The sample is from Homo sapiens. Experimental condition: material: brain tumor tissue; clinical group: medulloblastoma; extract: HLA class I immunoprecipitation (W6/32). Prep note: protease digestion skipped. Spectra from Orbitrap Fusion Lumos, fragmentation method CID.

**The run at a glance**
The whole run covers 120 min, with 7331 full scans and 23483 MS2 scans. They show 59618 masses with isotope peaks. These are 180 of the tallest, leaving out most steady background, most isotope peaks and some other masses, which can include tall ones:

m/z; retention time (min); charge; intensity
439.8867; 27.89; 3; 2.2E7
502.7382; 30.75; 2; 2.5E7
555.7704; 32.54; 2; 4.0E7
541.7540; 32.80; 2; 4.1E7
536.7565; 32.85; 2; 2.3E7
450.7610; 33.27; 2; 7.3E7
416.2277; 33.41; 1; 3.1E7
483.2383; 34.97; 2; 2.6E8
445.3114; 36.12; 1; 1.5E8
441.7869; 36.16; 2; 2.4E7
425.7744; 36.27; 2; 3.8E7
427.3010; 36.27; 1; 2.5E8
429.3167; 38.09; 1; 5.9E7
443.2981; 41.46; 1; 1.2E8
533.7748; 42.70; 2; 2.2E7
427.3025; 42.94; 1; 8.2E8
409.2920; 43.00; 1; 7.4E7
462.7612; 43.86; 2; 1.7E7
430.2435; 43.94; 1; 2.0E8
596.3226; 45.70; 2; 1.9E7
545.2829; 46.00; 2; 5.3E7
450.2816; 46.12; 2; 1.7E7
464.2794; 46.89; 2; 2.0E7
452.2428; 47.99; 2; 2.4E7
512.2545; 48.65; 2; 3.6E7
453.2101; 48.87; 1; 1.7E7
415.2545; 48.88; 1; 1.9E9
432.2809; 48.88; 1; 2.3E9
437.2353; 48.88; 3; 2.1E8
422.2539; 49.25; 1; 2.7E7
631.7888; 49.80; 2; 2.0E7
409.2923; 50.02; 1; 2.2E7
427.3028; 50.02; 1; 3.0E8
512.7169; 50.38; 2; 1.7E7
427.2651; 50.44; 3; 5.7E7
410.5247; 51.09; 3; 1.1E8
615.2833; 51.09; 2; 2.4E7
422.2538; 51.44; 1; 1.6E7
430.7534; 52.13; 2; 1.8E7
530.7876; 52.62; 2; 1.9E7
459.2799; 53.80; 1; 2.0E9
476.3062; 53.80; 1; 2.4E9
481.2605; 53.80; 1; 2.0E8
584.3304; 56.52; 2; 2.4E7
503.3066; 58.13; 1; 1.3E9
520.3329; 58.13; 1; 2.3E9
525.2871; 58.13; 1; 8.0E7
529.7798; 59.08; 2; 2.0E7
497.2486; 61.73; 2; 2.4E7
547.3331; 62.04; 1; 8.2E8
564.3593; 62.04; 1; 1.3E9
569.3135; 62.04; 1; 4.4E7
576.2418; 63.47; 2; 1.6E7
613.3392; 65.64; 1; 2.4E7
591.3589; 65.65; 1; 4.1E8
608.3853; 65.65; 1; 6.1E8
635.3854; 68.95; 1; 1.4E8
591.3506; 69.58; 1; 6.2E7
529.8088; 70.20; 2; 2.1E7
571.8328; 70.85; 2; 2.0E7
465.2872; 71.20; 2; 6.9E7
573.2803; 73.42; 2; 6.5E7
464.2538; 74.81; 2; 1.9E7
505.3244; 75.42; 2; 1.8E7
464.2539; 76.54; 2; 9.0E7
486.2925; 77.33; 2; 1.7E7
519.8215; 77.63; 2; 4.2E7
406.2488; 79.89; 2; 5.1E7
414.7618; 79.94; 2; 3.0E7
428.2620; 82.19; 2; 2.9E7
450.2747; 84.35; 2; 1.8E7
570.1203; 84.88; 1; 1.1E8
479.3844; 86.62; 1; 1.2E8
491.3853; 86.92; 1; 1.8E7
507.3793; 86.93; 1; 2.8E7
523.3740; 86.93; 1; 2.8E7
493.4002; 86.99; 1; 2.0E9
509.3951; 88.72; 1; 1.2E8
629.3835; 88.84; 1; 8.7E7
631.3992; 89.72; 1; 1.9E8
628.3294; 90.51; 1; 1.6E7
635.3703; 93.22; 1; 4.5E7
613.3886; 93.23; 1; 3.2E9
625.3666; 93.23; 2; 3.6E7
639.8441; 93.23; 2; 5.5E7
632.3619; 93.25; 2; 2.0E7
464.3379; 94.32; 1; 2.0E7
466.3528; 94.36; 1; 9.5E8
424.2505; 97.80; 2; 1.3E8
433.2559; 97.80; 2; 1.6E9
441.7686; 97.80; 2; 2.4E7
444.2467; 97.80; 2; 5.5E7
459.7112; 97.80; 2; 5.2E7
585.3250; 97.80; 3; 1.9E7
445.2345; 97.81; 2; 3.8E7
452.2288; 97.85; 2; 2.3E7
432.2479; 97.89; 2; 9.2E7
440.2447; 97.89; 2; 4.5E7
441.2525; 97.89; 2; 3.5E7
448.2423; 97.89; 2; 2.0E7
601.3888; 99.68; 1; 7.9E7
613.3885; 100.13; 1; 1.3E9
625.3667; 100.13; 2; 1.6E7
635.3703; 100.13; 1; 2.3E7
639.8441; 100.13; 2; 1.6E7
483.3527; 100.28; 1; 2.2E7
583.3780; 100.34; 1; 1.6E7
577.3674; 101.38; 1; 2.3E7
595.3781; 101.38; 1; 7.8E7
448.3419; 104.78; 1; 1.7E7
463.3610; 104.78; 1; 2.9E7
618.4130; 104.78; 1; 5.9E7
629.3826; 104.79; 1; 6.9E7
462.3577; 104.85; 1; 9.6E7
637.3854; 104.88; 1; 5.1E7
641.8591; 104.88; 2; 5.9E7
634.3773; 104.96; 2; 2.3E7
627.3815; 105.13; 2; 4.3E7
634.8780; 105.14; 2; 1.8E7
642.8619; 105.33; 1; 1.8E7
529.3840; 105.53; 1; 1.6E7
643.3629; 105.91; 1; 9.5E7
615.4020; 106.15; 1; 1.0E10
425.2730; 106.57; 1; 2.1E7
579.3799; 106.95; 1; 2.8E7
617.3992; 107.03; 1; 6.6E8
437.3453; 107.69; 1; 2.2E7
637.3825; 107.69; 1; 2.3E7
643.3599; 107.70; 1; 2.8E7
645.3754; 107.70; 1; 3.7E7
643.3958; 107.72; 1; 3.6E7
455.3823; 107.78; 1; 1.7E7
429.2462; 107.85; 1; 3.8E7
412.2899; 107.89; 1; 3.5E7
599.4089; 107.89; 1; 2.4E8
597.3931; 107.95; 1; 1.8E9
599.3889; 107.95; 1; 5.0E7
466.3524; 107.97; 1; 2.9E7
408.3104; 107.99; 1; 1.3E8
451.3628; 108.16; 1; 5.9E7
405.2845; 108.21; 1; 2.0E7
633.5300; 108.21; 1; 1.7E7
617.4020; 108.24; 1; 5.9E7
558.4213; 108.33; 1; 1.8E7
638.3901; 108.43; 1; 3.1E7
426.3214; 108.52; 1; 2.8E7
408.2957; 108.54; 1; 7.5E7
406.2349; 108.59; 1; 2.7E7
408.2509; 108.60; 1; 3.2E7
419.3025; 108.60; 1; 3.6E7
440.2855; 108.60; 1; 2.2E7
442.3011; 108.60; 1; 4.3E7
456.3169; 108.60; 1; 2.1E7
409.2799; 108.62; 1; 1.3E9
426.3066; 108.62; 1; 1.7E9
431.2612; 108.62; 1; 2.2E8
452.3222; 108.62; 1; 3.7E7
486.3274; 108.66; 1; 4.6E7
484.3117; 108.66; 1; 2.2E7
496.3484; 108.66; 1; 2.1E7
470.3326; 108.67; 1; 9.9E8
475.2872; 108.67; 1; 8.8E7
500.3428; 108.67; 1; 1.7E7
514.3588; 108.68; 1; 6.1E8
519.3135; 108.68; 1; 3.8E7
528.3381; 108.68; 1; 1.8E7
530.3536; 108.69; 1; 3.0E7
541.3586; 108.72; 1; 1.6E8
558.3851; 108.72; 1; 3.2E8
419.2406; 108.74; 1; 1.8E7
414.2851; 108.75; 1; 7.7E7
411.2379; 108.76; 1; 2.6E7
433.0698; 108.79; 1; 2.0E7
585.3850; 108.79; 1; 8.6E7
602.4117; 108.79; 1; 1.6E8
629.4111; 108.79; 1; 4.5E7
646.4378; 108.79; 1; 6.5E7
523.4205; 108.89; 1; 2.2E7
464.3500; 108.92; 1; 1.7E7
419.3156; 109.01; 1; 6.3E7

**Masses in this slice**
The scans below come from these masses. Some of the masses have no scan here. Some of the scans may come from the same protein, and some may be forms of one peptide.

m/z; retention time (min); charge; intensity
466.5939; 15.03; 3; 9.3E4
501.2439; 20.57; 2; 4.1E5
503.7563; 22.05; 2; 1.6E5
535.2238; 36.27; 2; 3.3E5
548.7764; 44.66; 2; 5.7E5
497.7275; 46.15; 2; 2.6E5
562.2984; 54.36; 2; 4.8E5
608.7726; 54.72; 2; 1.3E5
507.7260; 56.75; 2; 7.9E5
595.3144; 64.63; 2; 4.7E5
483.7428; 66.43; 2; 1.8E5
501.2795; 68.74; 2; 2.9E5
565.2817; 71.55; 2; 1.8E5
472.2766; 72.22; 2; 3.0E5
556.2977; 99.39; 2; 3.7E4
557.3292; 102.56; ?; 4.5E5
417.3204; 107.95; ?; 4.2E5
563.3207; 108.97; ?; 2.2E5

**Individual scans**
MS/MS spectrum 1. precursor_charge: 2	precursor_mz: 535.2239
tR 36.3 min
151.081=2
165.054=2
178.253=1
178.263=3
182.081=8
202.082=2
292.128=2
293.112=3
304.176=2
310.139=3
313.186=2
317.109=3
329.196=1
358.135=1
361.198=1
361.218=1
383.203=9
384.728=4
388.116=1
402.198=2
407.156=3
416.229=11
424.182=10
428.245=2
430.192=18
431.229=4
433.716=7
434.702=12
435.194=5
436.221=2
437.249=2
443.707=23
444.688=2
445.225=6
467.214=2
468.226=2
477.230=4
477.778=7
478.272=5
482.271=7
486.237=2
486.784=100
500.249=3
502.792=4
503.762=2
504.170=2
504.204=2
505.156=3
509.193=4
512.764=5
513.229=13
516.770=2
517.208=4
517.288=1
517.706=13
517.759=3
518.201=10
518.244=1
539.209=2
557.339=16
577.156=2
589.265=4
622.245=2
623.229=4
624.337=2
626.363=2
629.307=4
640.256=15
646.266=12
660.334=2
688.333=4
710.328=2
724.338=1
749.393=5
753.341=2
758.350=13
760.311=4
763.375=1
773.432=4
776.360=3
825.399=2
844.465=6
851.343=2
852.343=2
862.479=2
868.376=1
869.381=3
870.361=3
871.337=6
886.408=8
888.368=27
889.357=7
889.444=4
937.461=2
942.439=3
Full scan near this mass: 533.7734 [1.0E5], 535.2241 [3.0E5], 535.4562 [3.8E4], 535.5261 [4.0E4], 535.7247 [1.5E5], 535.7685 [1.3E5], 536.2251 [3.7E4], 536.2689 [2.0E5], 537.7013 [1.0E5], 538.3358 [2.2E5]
Fragment annotation: 182.081: y1 +Y, 310.139: y3 +AG, 424.182: y4 +N, 753.341: y7 +DLT, 202.082: b2 +SN, 317.109: b3 +D, 646.266: b6 +DLT, 760.311: b7 +N, 888.368: b9 +AG, 292.128: y3-H2O, 407.156: y4-NH3, 851.343: y8-NH3, 870.361: b9-H2O, 871.337: b9-NH3, 852.343: y8-NH3 13C
ID: SNDDLTNAGY
Assignment confidence: likely, 65%
Alternatives: SNDLDTNAGY, long shot, 15%
Two adjacent residues could be the other way round.
Protein: BRD4-interacting chromatin-remodeling complex-associated protein-like (BICRAL, Q6AI39), if the peptide is right
Apparently also in the isolation window: ALQEM[Oxidation]VHQV [z=2] - 313.186: b3, 383.203: y3, 482.271: y4, 589.265: b5, 629.307: y5, 688.333: b6, 758.350: y6, 886.408: y7

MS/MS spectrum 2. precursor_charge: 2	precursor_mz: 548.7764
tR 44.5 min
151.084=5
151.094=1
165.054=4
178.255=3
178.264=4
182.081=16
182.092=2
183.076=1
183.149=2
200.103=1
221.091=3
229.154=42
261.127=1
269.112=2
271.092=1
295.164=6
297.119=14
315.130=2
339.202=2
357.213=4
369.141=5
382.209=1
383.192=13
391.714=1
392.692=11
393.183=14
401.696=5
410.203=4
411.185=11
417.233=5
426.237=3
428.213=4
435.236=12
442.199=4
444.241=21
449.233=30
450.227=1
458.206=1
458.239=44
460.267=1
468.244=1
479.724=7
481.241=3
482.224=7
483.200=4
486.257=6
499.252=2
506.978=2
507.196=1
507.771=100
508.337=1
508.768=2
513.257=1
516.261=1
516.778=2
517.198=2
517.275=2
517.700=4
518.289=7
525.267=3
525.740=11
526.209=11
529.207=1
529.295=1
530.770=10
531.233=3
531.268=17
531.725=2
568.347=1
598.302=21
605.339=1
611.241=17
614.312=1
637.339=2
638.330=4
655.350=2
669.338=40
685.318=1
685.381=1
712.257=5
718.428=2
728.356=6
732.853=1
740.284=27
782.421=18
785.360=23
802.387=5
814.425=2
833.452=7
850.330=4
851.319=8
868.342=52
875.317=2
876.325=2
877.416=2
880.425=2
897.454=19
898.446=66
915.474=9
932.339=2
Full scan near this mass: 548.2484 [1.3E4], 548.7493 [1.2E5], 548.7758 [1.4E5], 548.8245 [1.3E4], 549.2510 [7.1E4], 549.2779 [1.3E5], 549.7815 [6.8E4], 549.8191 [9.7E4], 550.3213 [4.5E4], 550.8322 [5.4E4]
Fragment annotation: 182.081: y1 +Y, 295.164: y2 +L, 442.199: y3 +M[Oxidation], 598.302: y4 +R, 669.338: y5 +A, 782.421: y6 +I, 391.714: y6(2+), 897.454: y7 +D, 200.103: b2 +QA, 315.130: b3 +D, 428.213: b4 +I, 499.252: b5 +A, 655.350: b6 +R, 802.387: b7 +M[Oxidation], 401.696: b7(2+), 915.474: b8 +L, 458.239: b8(2+), 605.339: y5-CH4SO, 718.428: y6-CH4SO, 833.452: y7-CH4SO, 880.425: y7-NH3, 182.092: b2-H2O, 183.076: b2-NH3, 297.119: b3-H2O, 410.203: b4-H2O, 411.185: b4-NH3, 481.241: b5-H2O, 482.224: b5-NH3, 637.339: b6-H2O, 638.330: b6-NH3, 785.360: b7-NH3, 392.692: b7-H2O(2+), 393.183: b7-NH3(2+), 898.446: b8-NH3, 516.778: prec-CH4SO(2+), 261.127: internal M[Oxidation]L, 517.275: prec-CH4SO(2+) 13C
ID: QADIARM[Oxidation]LY
Assignment confidence: near certain, 99%
Protein: Zinc finger MYND domain-containing protein 11 (ZMYND11, Q15326)

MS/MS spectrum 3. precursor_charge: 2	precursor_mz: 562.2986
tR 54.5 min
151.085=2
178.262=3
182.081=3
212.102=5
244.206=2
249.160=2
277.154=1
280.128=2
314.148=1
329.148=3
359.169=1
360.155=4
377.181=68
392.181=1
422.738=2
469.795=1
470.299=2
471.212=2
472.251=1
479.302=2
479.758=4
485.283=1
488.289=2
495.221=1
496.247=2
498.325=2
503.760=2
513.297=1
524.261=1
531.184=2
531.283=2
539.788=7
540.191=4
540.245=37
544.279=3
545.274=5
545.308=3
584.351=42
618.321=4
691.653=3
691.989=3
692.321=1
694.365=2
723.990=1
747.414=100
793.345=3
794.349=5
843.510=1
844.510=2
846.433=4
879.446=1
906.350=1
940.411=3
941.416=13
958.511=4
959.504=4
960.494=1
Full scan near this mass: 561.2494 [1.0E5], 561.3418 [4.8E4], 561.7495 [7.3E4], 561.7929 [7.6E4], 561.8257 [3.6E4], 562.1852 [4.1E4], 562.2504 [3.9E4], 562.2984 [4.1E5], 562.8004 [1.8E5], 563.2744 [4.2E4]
Fragment annotation: 280.128: y2 +NF, 377.181: y3 +P, 540.245: y4 +Y, 485.283: b4, 584.351: b5 +V, 747.414: b6 +Y, 422.738: b7(2+) +P, 958.511: b8 +N, 479.758: b8(2+), 359.169: y3-H2O, 360.155: y3-NH3, 212.102: internal PN
ID: RTINVYPNF
Assignment confidence: near certain, 99%
Protein: NADH dehydrogenase [ubiquinone] 1 beta subcomplex subunit 4 (NDUFB4, O95168)

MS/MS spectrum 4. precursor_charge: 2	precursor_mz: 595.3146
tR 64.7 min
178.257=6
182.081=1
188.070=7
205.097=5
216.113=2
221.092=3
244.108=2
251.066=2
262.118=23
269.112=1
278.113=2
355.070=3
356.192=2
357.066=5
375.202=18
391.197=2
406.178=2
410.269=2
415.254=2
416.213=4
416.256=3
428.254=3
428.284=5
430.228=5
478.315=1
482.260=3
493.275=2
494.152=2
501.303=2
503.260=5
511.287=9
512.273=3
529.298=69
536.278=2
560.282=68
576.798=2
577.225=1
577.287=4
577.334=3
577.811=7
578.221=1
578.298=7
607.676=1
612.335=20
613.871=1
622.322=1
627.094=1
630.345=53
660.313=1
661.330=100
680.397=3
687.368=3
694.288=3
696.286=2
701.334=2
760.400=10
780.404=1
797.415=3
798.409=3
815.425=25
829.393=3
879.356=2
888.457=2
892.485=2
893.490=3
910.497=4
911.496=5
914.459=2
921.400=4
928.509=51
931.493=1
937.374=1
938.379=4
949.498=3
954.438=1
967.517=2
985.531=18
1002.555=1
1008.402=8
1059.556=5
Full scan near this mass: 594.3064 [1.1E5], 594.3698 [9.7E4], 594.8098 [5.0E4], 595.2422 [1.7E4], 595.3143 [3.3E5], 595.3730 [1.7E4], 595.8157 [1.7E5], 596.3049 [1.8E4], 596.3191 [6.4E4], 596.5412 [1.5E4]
Fragment annotation: 205.097: y1 +W, 262.118: y2 +G, 375.202: y3 +I, 503.260: y4 +Q, 560.282: y5 +G, 661.330: y6 +T, 760.400: y7 +V, 888.457: y8 +Q, 430.228: b4, 529.298: b5 +V, 630.345: b6 +T, 687.368: b7 +G, 815.425: b8 +Q, 928.509: b9 +I, 985.531: b10 +G, 244.108: y2-H2O, 511.287: b5-H2O, 512.273: b5-NH3, 612.335: b6-H2O, 797.415: b8-H2O, 910.497: b9-H2O, 967.517: b10-H2O, 501.303: a5, 356.192: internal GQIG, 416.213: internal TSQV
ID: ITSQVTGQIGW
Assignment confidence: near certain, 99%
Protein: AP-2 complex subunit mu (AP2M1, Q96CW1)

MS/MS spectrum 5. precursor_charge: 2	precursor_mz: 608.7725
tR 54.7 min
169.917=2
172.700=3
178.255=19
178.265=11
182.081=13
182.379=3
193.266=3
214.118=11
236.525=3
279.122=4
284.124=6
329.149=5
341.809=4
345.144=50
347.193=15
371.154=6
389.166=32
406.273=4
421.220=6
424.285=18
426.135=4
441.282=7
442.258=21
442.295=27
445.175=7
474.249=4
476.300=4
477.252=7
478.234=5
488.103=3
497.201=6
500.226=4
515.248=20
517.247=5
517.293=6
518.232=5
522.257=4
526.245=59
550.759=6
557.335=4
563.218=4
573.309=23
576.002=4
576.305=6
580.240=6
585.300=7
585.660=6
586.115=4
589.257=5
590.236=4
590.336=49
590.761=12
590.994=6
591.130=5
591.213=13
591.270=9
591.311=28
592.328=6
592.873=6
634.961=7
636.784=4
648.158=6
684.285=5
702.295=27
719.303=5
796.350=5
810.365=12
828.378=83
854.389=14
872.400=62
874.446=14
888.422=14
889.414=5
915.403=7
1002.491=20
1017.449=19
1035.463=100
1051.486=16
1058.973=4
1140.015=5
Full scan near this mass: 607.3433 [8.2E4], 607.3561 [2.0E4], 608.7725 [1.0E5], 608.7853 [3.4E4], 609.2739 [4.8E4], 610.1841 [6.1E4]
Fragment annotation: 182.081: y1 +Y, 345.144: y2 +Y, 515.248: y4 +GL, 828.378: y7 +PDT, 915.403: y8 +S, 389.166: b4, 702.295: b7 +PDT, 872.400: b9 +GL, 1035.463: b10 +Y, 810.365: y7-H2O, 284.124: b3-H2O, 371.154: b4-H2O, 684.285: b7-H2O, 854.389: b9-H2O, 1017.449: b10-H2O
ID: ATESPDTGLYY
Assignment confidence: near certain, 99%
Protein: Nucleobindin-1 (NUCB1, Q02818)

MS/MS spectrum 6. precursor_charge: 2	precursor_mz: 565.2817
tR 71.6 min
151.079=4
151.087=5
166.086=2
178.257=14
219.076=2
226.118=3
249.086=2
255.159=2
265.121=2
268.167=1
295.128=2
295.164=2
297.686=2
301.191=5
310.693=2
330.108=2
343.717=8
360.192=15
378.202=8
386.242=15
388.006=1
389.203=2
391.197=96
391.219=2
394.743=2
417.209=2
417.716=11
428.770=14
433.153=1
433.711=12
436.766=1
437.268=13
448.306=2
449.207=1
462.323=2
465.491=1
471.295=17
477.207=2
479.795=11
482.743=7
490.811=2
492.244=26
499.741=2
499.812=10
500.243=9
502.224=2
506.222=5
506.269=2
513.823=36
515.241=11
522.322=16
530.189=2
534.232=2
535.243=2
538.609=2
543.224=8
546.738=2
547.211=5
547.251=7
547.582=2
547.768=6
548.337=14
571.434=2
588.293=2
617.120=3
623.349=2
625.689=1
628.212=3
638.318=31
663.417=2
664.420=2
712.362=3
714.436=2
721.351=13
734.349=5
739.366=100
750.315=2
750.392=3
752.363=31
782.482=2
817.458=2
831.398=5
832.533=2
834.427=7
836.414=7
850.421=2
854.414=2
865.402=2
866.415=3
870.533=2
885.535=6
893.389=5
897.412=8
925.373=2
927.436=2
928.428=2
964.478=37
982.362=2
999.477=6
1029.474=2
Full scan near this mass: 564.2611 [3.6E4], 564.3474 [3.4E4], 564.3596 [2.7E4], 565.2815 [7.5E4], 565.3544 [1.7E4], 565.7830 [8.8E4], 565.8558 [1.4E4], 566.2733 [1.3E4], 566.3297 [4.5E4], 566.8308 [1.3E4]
Fragment annotation: 166.086: y1 +F, 391.197: y3 +PQ, 492.244: y4 +T, 752.363: y6 +PY, 378.202: b3 +ITY, 638.318: b5 +PY, 739.366: b6 +T, 836.414: b7 +P, 964.478: b8 +Q, 734.349: y6-H2O, 897.412: y7-H2O, 360.192: b3-H2O, 721.351: b6-H2O, 226.118: internal PQ
ID: ITYPYTPQF
Assignment confidence: near certain, 99%
Protein: NFAT activation molecule 1 (NFAM1, Q8NET5)

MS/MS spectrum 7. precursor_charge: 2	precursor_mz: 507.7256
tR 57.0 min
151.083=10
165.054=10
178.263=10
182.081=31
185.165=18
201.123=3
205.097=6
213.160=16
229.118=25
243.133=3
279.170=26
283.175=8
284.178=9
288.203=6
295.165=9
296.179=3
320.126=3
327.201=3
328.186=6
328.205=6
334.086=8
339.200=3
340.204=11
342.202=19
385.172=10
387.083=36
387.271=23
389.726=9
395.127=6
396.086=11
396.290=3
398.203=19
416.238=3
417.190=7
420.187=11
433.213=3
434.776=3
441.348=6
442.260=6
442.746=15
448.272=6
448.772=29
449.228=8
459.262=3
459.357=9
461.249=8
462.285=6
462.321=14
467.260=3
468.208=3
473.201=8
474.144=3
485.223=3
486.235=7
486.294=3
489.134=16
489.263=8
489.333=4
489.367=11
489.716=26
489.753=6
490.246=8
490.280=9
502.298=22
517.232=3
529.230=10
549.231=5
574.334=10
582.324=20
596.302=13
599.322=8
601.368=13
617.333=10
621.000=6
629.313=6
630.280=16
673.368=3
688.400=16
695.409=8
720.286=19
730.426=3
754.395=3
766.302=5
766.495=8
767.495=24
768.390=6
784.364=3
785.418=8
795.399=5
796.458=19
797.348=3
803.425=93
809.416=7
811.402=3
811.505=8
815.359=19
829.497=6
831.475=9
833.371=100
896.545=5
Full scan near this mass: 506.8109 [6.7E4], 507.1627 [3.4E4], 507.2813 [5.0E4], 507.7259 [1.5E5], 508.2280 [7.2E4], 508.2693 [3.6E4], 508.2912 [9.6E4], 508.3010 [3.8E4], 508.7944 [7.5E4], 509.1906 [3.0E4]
Fragment annotation: 182.081: y1 +Y, 529.230: y4 +TM[Oxidation]V, 630.280: y5 +T, 385.172: b4, 833.371: b8, 468.208: b5-H2O, 815.359: b8-H2O
ID: [Gln->pyro-Glu]-QTATTTM[Oxidation]VY
Assignment confidence: very likely, 90%
Protein: Transcriptional regulator QRICH1 (QRICH1, Q2TAL8)
Apparently also in the isolation window: VLDSVDVRL [z=2] - 213.160: b2, 288.203: y2, 328.186: b3, 387.271: y3, 502.298: y4, 601.368: y5, 629.313: b6, 688.400: y6, 803.425: y7

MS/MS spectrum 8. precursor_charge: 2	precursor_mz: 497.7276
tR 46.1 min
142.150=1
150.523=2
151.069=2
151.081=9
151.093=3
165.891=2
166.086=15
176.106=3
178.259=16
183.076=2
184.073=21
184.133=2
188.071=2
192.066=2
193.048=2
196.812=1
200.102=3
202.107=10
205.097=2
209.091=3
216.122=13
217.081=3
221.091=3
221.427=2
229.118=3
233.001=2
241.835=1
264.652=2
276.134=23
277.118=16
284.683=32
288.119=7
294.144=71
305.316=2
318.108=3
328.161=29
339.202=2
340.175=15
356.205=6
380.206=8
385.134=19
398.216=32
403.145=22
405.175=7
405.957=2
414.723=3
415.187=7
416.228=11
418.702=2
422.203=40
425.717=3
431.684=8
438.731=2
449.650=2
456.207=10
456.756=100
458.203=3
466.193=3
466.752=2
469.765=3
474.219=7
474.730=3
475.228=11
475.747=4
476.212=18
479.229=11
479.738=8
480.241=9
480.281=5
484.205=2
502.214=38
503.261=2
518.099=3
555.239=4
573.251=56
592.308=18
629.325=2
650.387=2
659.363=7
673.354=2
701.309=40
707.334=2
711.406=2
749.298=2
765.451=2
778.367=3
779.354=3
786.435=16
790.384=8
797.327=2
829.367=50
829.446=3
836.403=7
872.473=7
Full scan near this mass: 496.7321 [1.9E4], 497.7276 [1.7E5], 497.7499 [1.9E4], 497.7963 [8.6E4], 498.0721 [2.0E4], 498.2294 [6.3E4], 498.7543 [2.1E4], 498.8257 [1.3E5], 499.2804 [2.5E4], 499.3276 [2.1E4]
Fragment annotation: 166.086: y1 +F, 294.144: y2 +Q, 422.203: y3 +Q, 592.308: y5 +VA, 707.334: y6 +D, 778.367: y7 +A, 217.081: b2 +SE, 288.119: b3 +A, 403.145: b4 +D, 502.214: b5 +V, 573.251: b6 +A, 701.309: b7 +Q, 829.367: b8 +Q, 276.134: y2-H2O, 277.118: y2-NH3, 405.175: y3-NH3, 475.228: y4-H2O, 476.212: y4-NH3, 385.134: b4-H2O, 484.205: b5-H2O, 555.239: b6-H2O, 474.219: a5, 200.102: internal AQ, 328.161: internal AQQ
ID: SEADVAQQF
Assignment confidence: near certain, 99%
Protein: Gamma-tubulin complex component 3 (TUBGCP3, Q96CW5)

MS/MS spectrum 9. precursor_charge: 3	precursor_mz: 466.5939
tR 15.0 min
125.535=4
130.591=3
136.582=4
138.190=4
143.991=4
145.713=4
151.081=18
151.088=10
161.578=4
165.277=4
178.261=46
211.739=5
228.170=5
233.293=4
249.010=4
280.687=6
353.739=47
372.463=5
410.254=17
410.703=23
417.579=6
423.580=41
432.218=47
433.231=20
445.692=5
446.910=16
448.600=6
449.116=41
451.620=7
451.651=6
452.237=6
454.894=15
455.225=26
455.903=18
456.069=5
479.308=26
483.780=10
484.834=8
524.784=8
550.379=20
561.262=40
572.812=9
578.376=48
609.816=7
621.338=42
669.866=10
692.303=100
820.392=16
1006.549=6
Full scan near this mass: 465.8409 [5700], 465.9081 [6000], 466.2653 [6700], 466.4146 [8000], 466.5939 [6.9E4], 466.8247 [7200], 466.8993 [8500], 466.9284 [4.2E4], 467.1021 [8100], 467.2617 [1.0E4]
Fragment annotation: 432.218: y3 +QRE, 561.262: y4 +E, 692.303: y5 +M, 820.392: y6 +K, 410.703: y6(2+), 572.812: y9(2+) +PKV, 621.338: y10(2+) +P, 479.308: b4, 578.376: b5 +V, 353.739: b6(2+) +K, 483.780: b8(2+) +ME, 280.687: b5-H2O(2+), 410.254: b7-H2O(2+), 550.379: a5, 228.170: internal KV
ID: RPPKVKMEQRE
Assignment confidence: near certain, 99%
Protein: DnaJ homolog subfamily C member 8 (DNAJC8, O75937)

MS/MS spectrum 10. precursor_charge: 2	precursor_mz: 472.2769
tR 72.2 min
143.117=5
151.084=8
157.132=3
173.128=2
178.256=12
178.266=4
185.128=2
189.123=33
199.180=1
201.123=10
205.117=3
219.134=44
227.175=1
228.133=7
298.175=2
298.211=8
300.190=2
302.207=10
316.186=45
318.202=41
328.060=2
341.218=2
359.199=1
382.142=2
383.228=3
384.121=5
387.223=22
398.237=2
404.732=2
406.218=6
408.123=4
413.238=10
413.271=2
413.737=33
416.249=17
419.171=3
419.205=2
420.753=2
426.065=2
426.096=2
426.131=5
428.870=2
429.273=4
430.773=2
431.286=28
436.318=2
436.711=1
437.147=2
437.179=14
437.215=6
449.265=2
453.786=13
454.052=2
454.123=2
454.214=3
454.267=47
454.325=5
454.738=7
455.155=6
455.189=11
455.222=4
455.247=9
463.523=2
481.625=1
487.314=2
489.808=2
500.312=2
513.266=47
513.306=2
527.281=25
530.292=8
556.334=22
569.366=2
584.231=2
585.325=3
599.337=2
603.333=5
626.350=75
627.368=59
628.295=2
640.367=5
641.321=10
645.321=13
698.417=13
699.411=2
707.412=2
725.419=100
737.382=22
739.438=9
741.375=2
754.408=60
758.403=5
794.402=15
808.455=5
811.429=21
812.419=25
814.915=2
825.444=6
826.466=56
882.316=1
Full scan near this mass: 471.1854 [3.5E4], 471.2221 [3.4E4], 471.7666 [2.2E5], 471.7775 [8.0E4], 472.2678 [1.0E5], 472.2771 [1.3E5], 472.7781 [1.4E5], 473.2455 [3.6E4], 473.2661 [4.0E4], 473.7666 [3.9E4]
Fragment annotation: 219.134: y2 +TV, 318.202: y3 +V, 431.286: y4 +I, 603.333: y6 +GD, 228.133: b2 +VQ, 341.218: b3 +I, 398.237: b4 +G, 513.266: b5 +D, 626.350: b6 +I, 725.419: b7 +V, 826.466: b8 +T, 201.123: y2-H2O, 300.190: y3-H2O, 413.271: y4-H2O, 585.325: y6-H2O, 707.412: b7-H2O, 808.455: b8-H2O
ID: VQIGDIVTV
Assignment confidence: near certain, 99%
Protein: Small ribosomal subunit protein uS17 (RPS11, P62280)
Apparently also in the isolation window: ALLDNNIGL [z=2] - 185.128: b2, 189.123: y2, 298.211: b3, 302.207: y3, 413.238: b4, 416.249: y4, 527.281: b5, 530.292: y5, 641.321: b6, 645.321: y6, 754.408: b7, 758.403: y7, 811.429: b8

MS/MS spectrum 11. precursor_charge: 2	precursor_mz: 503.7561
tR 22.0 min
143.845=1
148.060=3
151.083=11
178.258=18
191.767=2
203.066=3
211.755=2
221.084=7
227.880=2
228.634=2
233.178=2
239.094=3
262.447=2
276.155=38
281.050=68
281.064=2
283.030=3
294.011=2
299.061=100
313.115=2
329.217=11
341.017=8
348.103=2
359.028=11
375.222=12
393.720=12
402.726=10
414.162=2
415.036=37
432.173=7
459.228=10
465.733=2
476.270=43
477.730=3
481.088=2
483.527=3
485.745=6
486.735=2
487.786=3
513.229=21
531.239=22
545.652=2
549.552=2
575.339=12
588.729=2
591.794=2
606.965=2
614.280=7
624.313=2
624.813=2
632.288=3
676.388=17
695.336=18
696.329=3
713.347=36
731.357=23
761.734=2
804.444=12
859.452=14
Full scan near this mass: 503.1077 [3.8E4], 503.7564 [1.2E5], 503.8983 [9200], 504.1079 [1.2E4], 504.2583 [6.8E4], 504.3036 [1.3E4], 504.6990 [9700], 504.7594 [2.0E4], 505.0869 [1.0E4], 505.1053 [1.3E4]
Fragment annotation: 148.060: y1 +E, 276.155: y2 +K, 375.222: y3 +V, 476.270: y4 +T, 575.339: y5 +V, 676.388: y6 +T, 804.444: y7 +Q, 402.726: y7(2+), 203.066: b2 +SD, 432.173: b4 +QT, 531.239: b5 +V, 632.288: b6 +T, 731.357: b7 +V, 859.452: b8 +K, 393.720: y7-H2O(2+), 313.115: b3-H2O, 414.162: b4-H2O, 513.229: b5-H2O, 614.280: b6-H2O, 713.347: b7-H2O, 329.217: internal TVK
ID: SDQTVTVKE
Assignment confidence: near certain, 99%
Protein: Brain acid soluble protein 1 (BASP1, P80723)

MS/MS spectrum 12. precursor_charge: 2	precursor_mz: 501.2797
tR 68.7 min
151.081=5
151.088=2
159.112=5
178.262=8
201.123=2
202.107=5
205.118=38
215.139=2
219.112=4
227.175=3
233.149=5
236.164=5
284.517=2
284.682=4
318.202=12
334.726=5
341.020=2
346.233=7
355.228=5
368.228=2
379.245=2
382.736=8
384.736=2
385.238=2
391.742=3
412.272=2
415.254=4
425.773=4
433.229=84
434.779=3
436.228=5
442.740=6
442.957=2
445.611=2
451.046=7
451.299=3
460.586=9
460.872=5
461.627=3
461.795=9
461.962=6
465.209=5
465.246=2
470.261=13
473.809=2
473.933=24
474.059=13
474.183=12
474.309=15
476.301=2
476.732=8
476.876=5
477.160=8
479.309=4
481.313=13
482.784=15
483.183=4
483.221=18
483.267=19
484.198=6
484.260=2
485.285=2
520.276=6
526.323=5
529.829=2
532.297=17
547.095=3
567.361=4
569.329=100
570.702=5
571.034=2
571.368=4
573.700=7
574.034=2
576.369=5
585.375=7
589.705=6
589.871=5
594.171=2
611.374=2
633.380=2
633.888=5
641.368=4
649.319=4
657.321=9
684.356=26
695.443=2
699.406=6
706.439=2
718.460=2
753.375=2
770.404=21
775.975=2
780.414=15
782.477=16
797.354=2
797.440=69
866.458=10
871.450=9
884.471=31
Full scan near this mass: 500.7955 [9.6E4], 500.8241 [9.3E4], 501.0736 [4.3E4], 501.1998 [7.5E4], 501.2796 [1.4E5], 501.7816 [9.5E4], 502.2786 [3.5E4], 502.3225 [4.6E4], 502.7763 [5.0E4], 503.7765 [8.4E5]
Fragment annotation: 205.118: y2 +SV, 318.202: y3 +I, 433.229: y4 +D, 532.297: y5 +V, 227.175: b2 +IL, 470.261: b4 +NE, 569.329: b5 +V, 684.356: b6 +D, 797.440: b7 +I, 884.471: b8 +S, 780.414: b7-NH3, 866.458: b8-H2O, 201.123: internal IS
ID: ILNEVDISV
Assignment confidence: near certain, 99%
Protein: Protein furry homolog-like (FRYL, O94915)

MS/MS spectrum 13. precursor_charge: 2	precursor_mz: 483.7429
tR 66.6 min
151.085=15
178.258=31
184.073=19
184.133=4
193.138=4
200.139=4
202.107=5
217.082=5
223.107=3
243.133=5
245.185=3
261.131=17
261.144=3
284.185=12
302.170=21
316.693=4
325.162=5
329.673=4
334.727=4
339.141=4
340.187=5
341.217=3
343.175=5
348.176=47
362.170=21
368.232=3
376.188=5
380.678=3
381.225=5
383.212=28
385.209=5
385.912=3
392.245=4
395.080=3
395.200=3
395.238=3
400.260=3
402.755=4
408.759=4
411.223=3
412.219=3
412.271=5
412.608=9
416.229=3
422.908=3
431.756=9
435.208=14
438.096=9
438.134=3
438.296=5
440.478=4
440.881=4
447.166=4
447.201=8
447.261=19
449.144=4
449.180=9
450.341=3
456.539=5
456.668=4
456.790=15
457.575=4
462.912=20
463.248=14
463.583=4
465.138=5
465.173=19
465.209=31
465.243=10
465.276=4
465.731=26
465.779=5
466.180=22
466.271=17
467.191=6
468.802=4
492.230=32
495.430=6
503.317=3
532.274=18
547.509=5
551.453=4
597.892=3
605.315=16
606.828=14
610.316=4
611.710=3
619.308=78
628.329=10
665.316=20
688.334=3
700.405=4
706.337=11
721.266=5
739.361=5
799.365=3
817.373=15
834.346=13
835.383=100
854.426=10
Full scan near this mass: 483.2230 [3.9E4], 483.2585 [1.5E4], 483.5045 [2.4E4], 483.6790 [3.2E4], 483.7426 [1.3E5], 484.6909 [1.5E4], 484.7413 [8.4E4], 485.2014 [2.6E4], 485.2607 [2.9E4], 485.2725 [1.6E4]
Fragment annotation: 261.144: y2 +EL, 348.176: y3 +S, 435.208: y4 +S, 492.230: y5 +G, 605.315: y6 +L, 362.170: b3 +FVD, 532.274: b5 +LG, 619.308: b6 +S, 706.337: b7 +S, 835.383: b8 +E, 243.133: y2-H2O, 688.334: b7-H2O, 817.373: b8-H2O, 385.209: internal VDLG
ID: FVDLGSSEL
Assignment confidence: near certain, 99%
Protein: Dedicator of cytokinesis protein 4 (DOCK4, Q8N1I0)

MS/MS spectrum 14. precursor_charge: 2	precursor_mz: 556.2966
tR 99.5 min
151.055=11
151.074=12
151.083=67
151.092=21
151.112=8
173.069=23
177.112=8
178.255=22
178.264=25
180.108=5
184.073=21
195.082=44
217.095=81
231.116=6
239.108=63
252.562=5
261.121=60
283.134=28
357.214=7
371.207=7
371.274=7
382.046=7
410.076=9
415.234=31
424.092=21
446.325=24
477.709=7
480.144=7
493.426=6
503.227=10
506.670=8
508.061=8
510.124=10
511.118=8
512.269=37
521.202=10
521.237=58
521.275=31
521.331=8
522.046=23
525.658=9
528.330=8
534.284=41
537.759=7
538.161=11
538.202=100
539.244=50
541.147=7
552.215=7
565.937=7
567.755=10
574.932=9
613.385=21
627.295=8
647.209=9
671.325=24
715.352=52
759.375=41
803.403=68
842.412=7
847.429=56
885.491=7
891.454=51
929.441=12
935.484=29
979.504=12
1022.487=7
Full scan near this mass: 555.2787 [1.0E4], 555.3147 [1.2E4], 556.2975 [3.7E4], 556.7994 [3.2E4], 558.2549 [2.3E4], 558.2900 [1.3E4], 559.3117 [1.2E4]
Fragment annotation: no ion series assigned
ID: no reliable match

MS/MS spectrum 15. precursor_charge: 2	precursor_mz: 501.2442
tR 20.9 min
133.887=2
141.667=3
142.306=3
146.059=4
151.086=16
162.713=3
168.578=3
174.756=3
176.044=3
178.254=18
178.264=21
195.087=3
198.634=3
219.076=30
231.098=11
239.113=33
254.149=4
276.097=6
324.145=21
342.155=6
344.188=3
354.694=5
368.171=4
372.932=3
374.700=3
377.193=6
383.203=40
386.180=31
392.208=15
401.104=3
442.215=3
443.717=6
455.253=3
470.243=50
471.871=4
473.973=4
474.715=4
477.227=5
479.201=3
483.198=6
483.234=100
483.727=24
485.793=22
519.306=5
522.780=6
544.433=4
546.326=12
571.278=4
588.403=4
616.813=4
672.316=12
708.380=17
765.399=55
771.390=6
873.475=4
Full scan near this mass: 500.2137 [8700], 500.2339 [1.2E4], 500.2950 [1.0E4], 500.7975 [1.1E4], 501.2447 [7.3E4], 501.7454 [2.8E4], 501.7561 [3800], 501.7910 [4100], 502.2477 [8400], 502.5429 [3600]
Fragment annotation: no ion series assigned
ID: no confident match

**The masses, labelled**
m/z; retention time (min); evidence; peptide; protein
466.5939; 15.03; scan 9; RPPKVKMEQRE; DNAJC8
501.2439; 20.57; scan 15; unlabelled; -
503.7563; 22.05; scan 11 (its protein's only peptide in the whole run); SDQTVTVKE; BASP1 (rests on one peptide)
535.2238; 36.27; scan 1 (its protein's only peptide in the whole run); SNDDLTNAGY (uncertain); BICRAL, if the peptide is right (rests on one peptide)
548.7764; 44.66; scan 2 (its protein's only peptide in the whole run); QADIARM[Oxidation]LY; ZMYND11 (rests on one peptide)
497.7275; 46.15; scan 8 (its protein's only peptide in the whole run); SEADVAQQF; TUBGCP3 (rests on one peptide)
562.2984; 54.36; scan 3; RTINVYPNF; NDUFB4
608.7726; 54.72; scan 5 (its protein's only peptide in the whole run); ATESPDTGLYY; NUCB1 (rests on one peptide)
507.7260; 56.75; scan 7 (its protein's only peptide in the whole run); [Gln->pyro-Glu]-QTATTTM[Oxidation]VY; QRICH1 (rests on one peptide)
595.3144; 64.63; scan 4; ITSQVTGQIGW; AP2M1
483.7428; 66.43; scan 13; FVDLGSSEL; DOCK4
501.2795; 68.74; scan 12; ILNEVDISV; FRYL
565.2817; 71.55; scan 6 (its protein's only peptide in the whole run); ITYPYTPQF; NFAM1 (rests on one peptide)
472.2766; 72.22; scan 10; VQIGDIVTV; RPS11
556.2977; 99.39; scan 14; unlabelled; -
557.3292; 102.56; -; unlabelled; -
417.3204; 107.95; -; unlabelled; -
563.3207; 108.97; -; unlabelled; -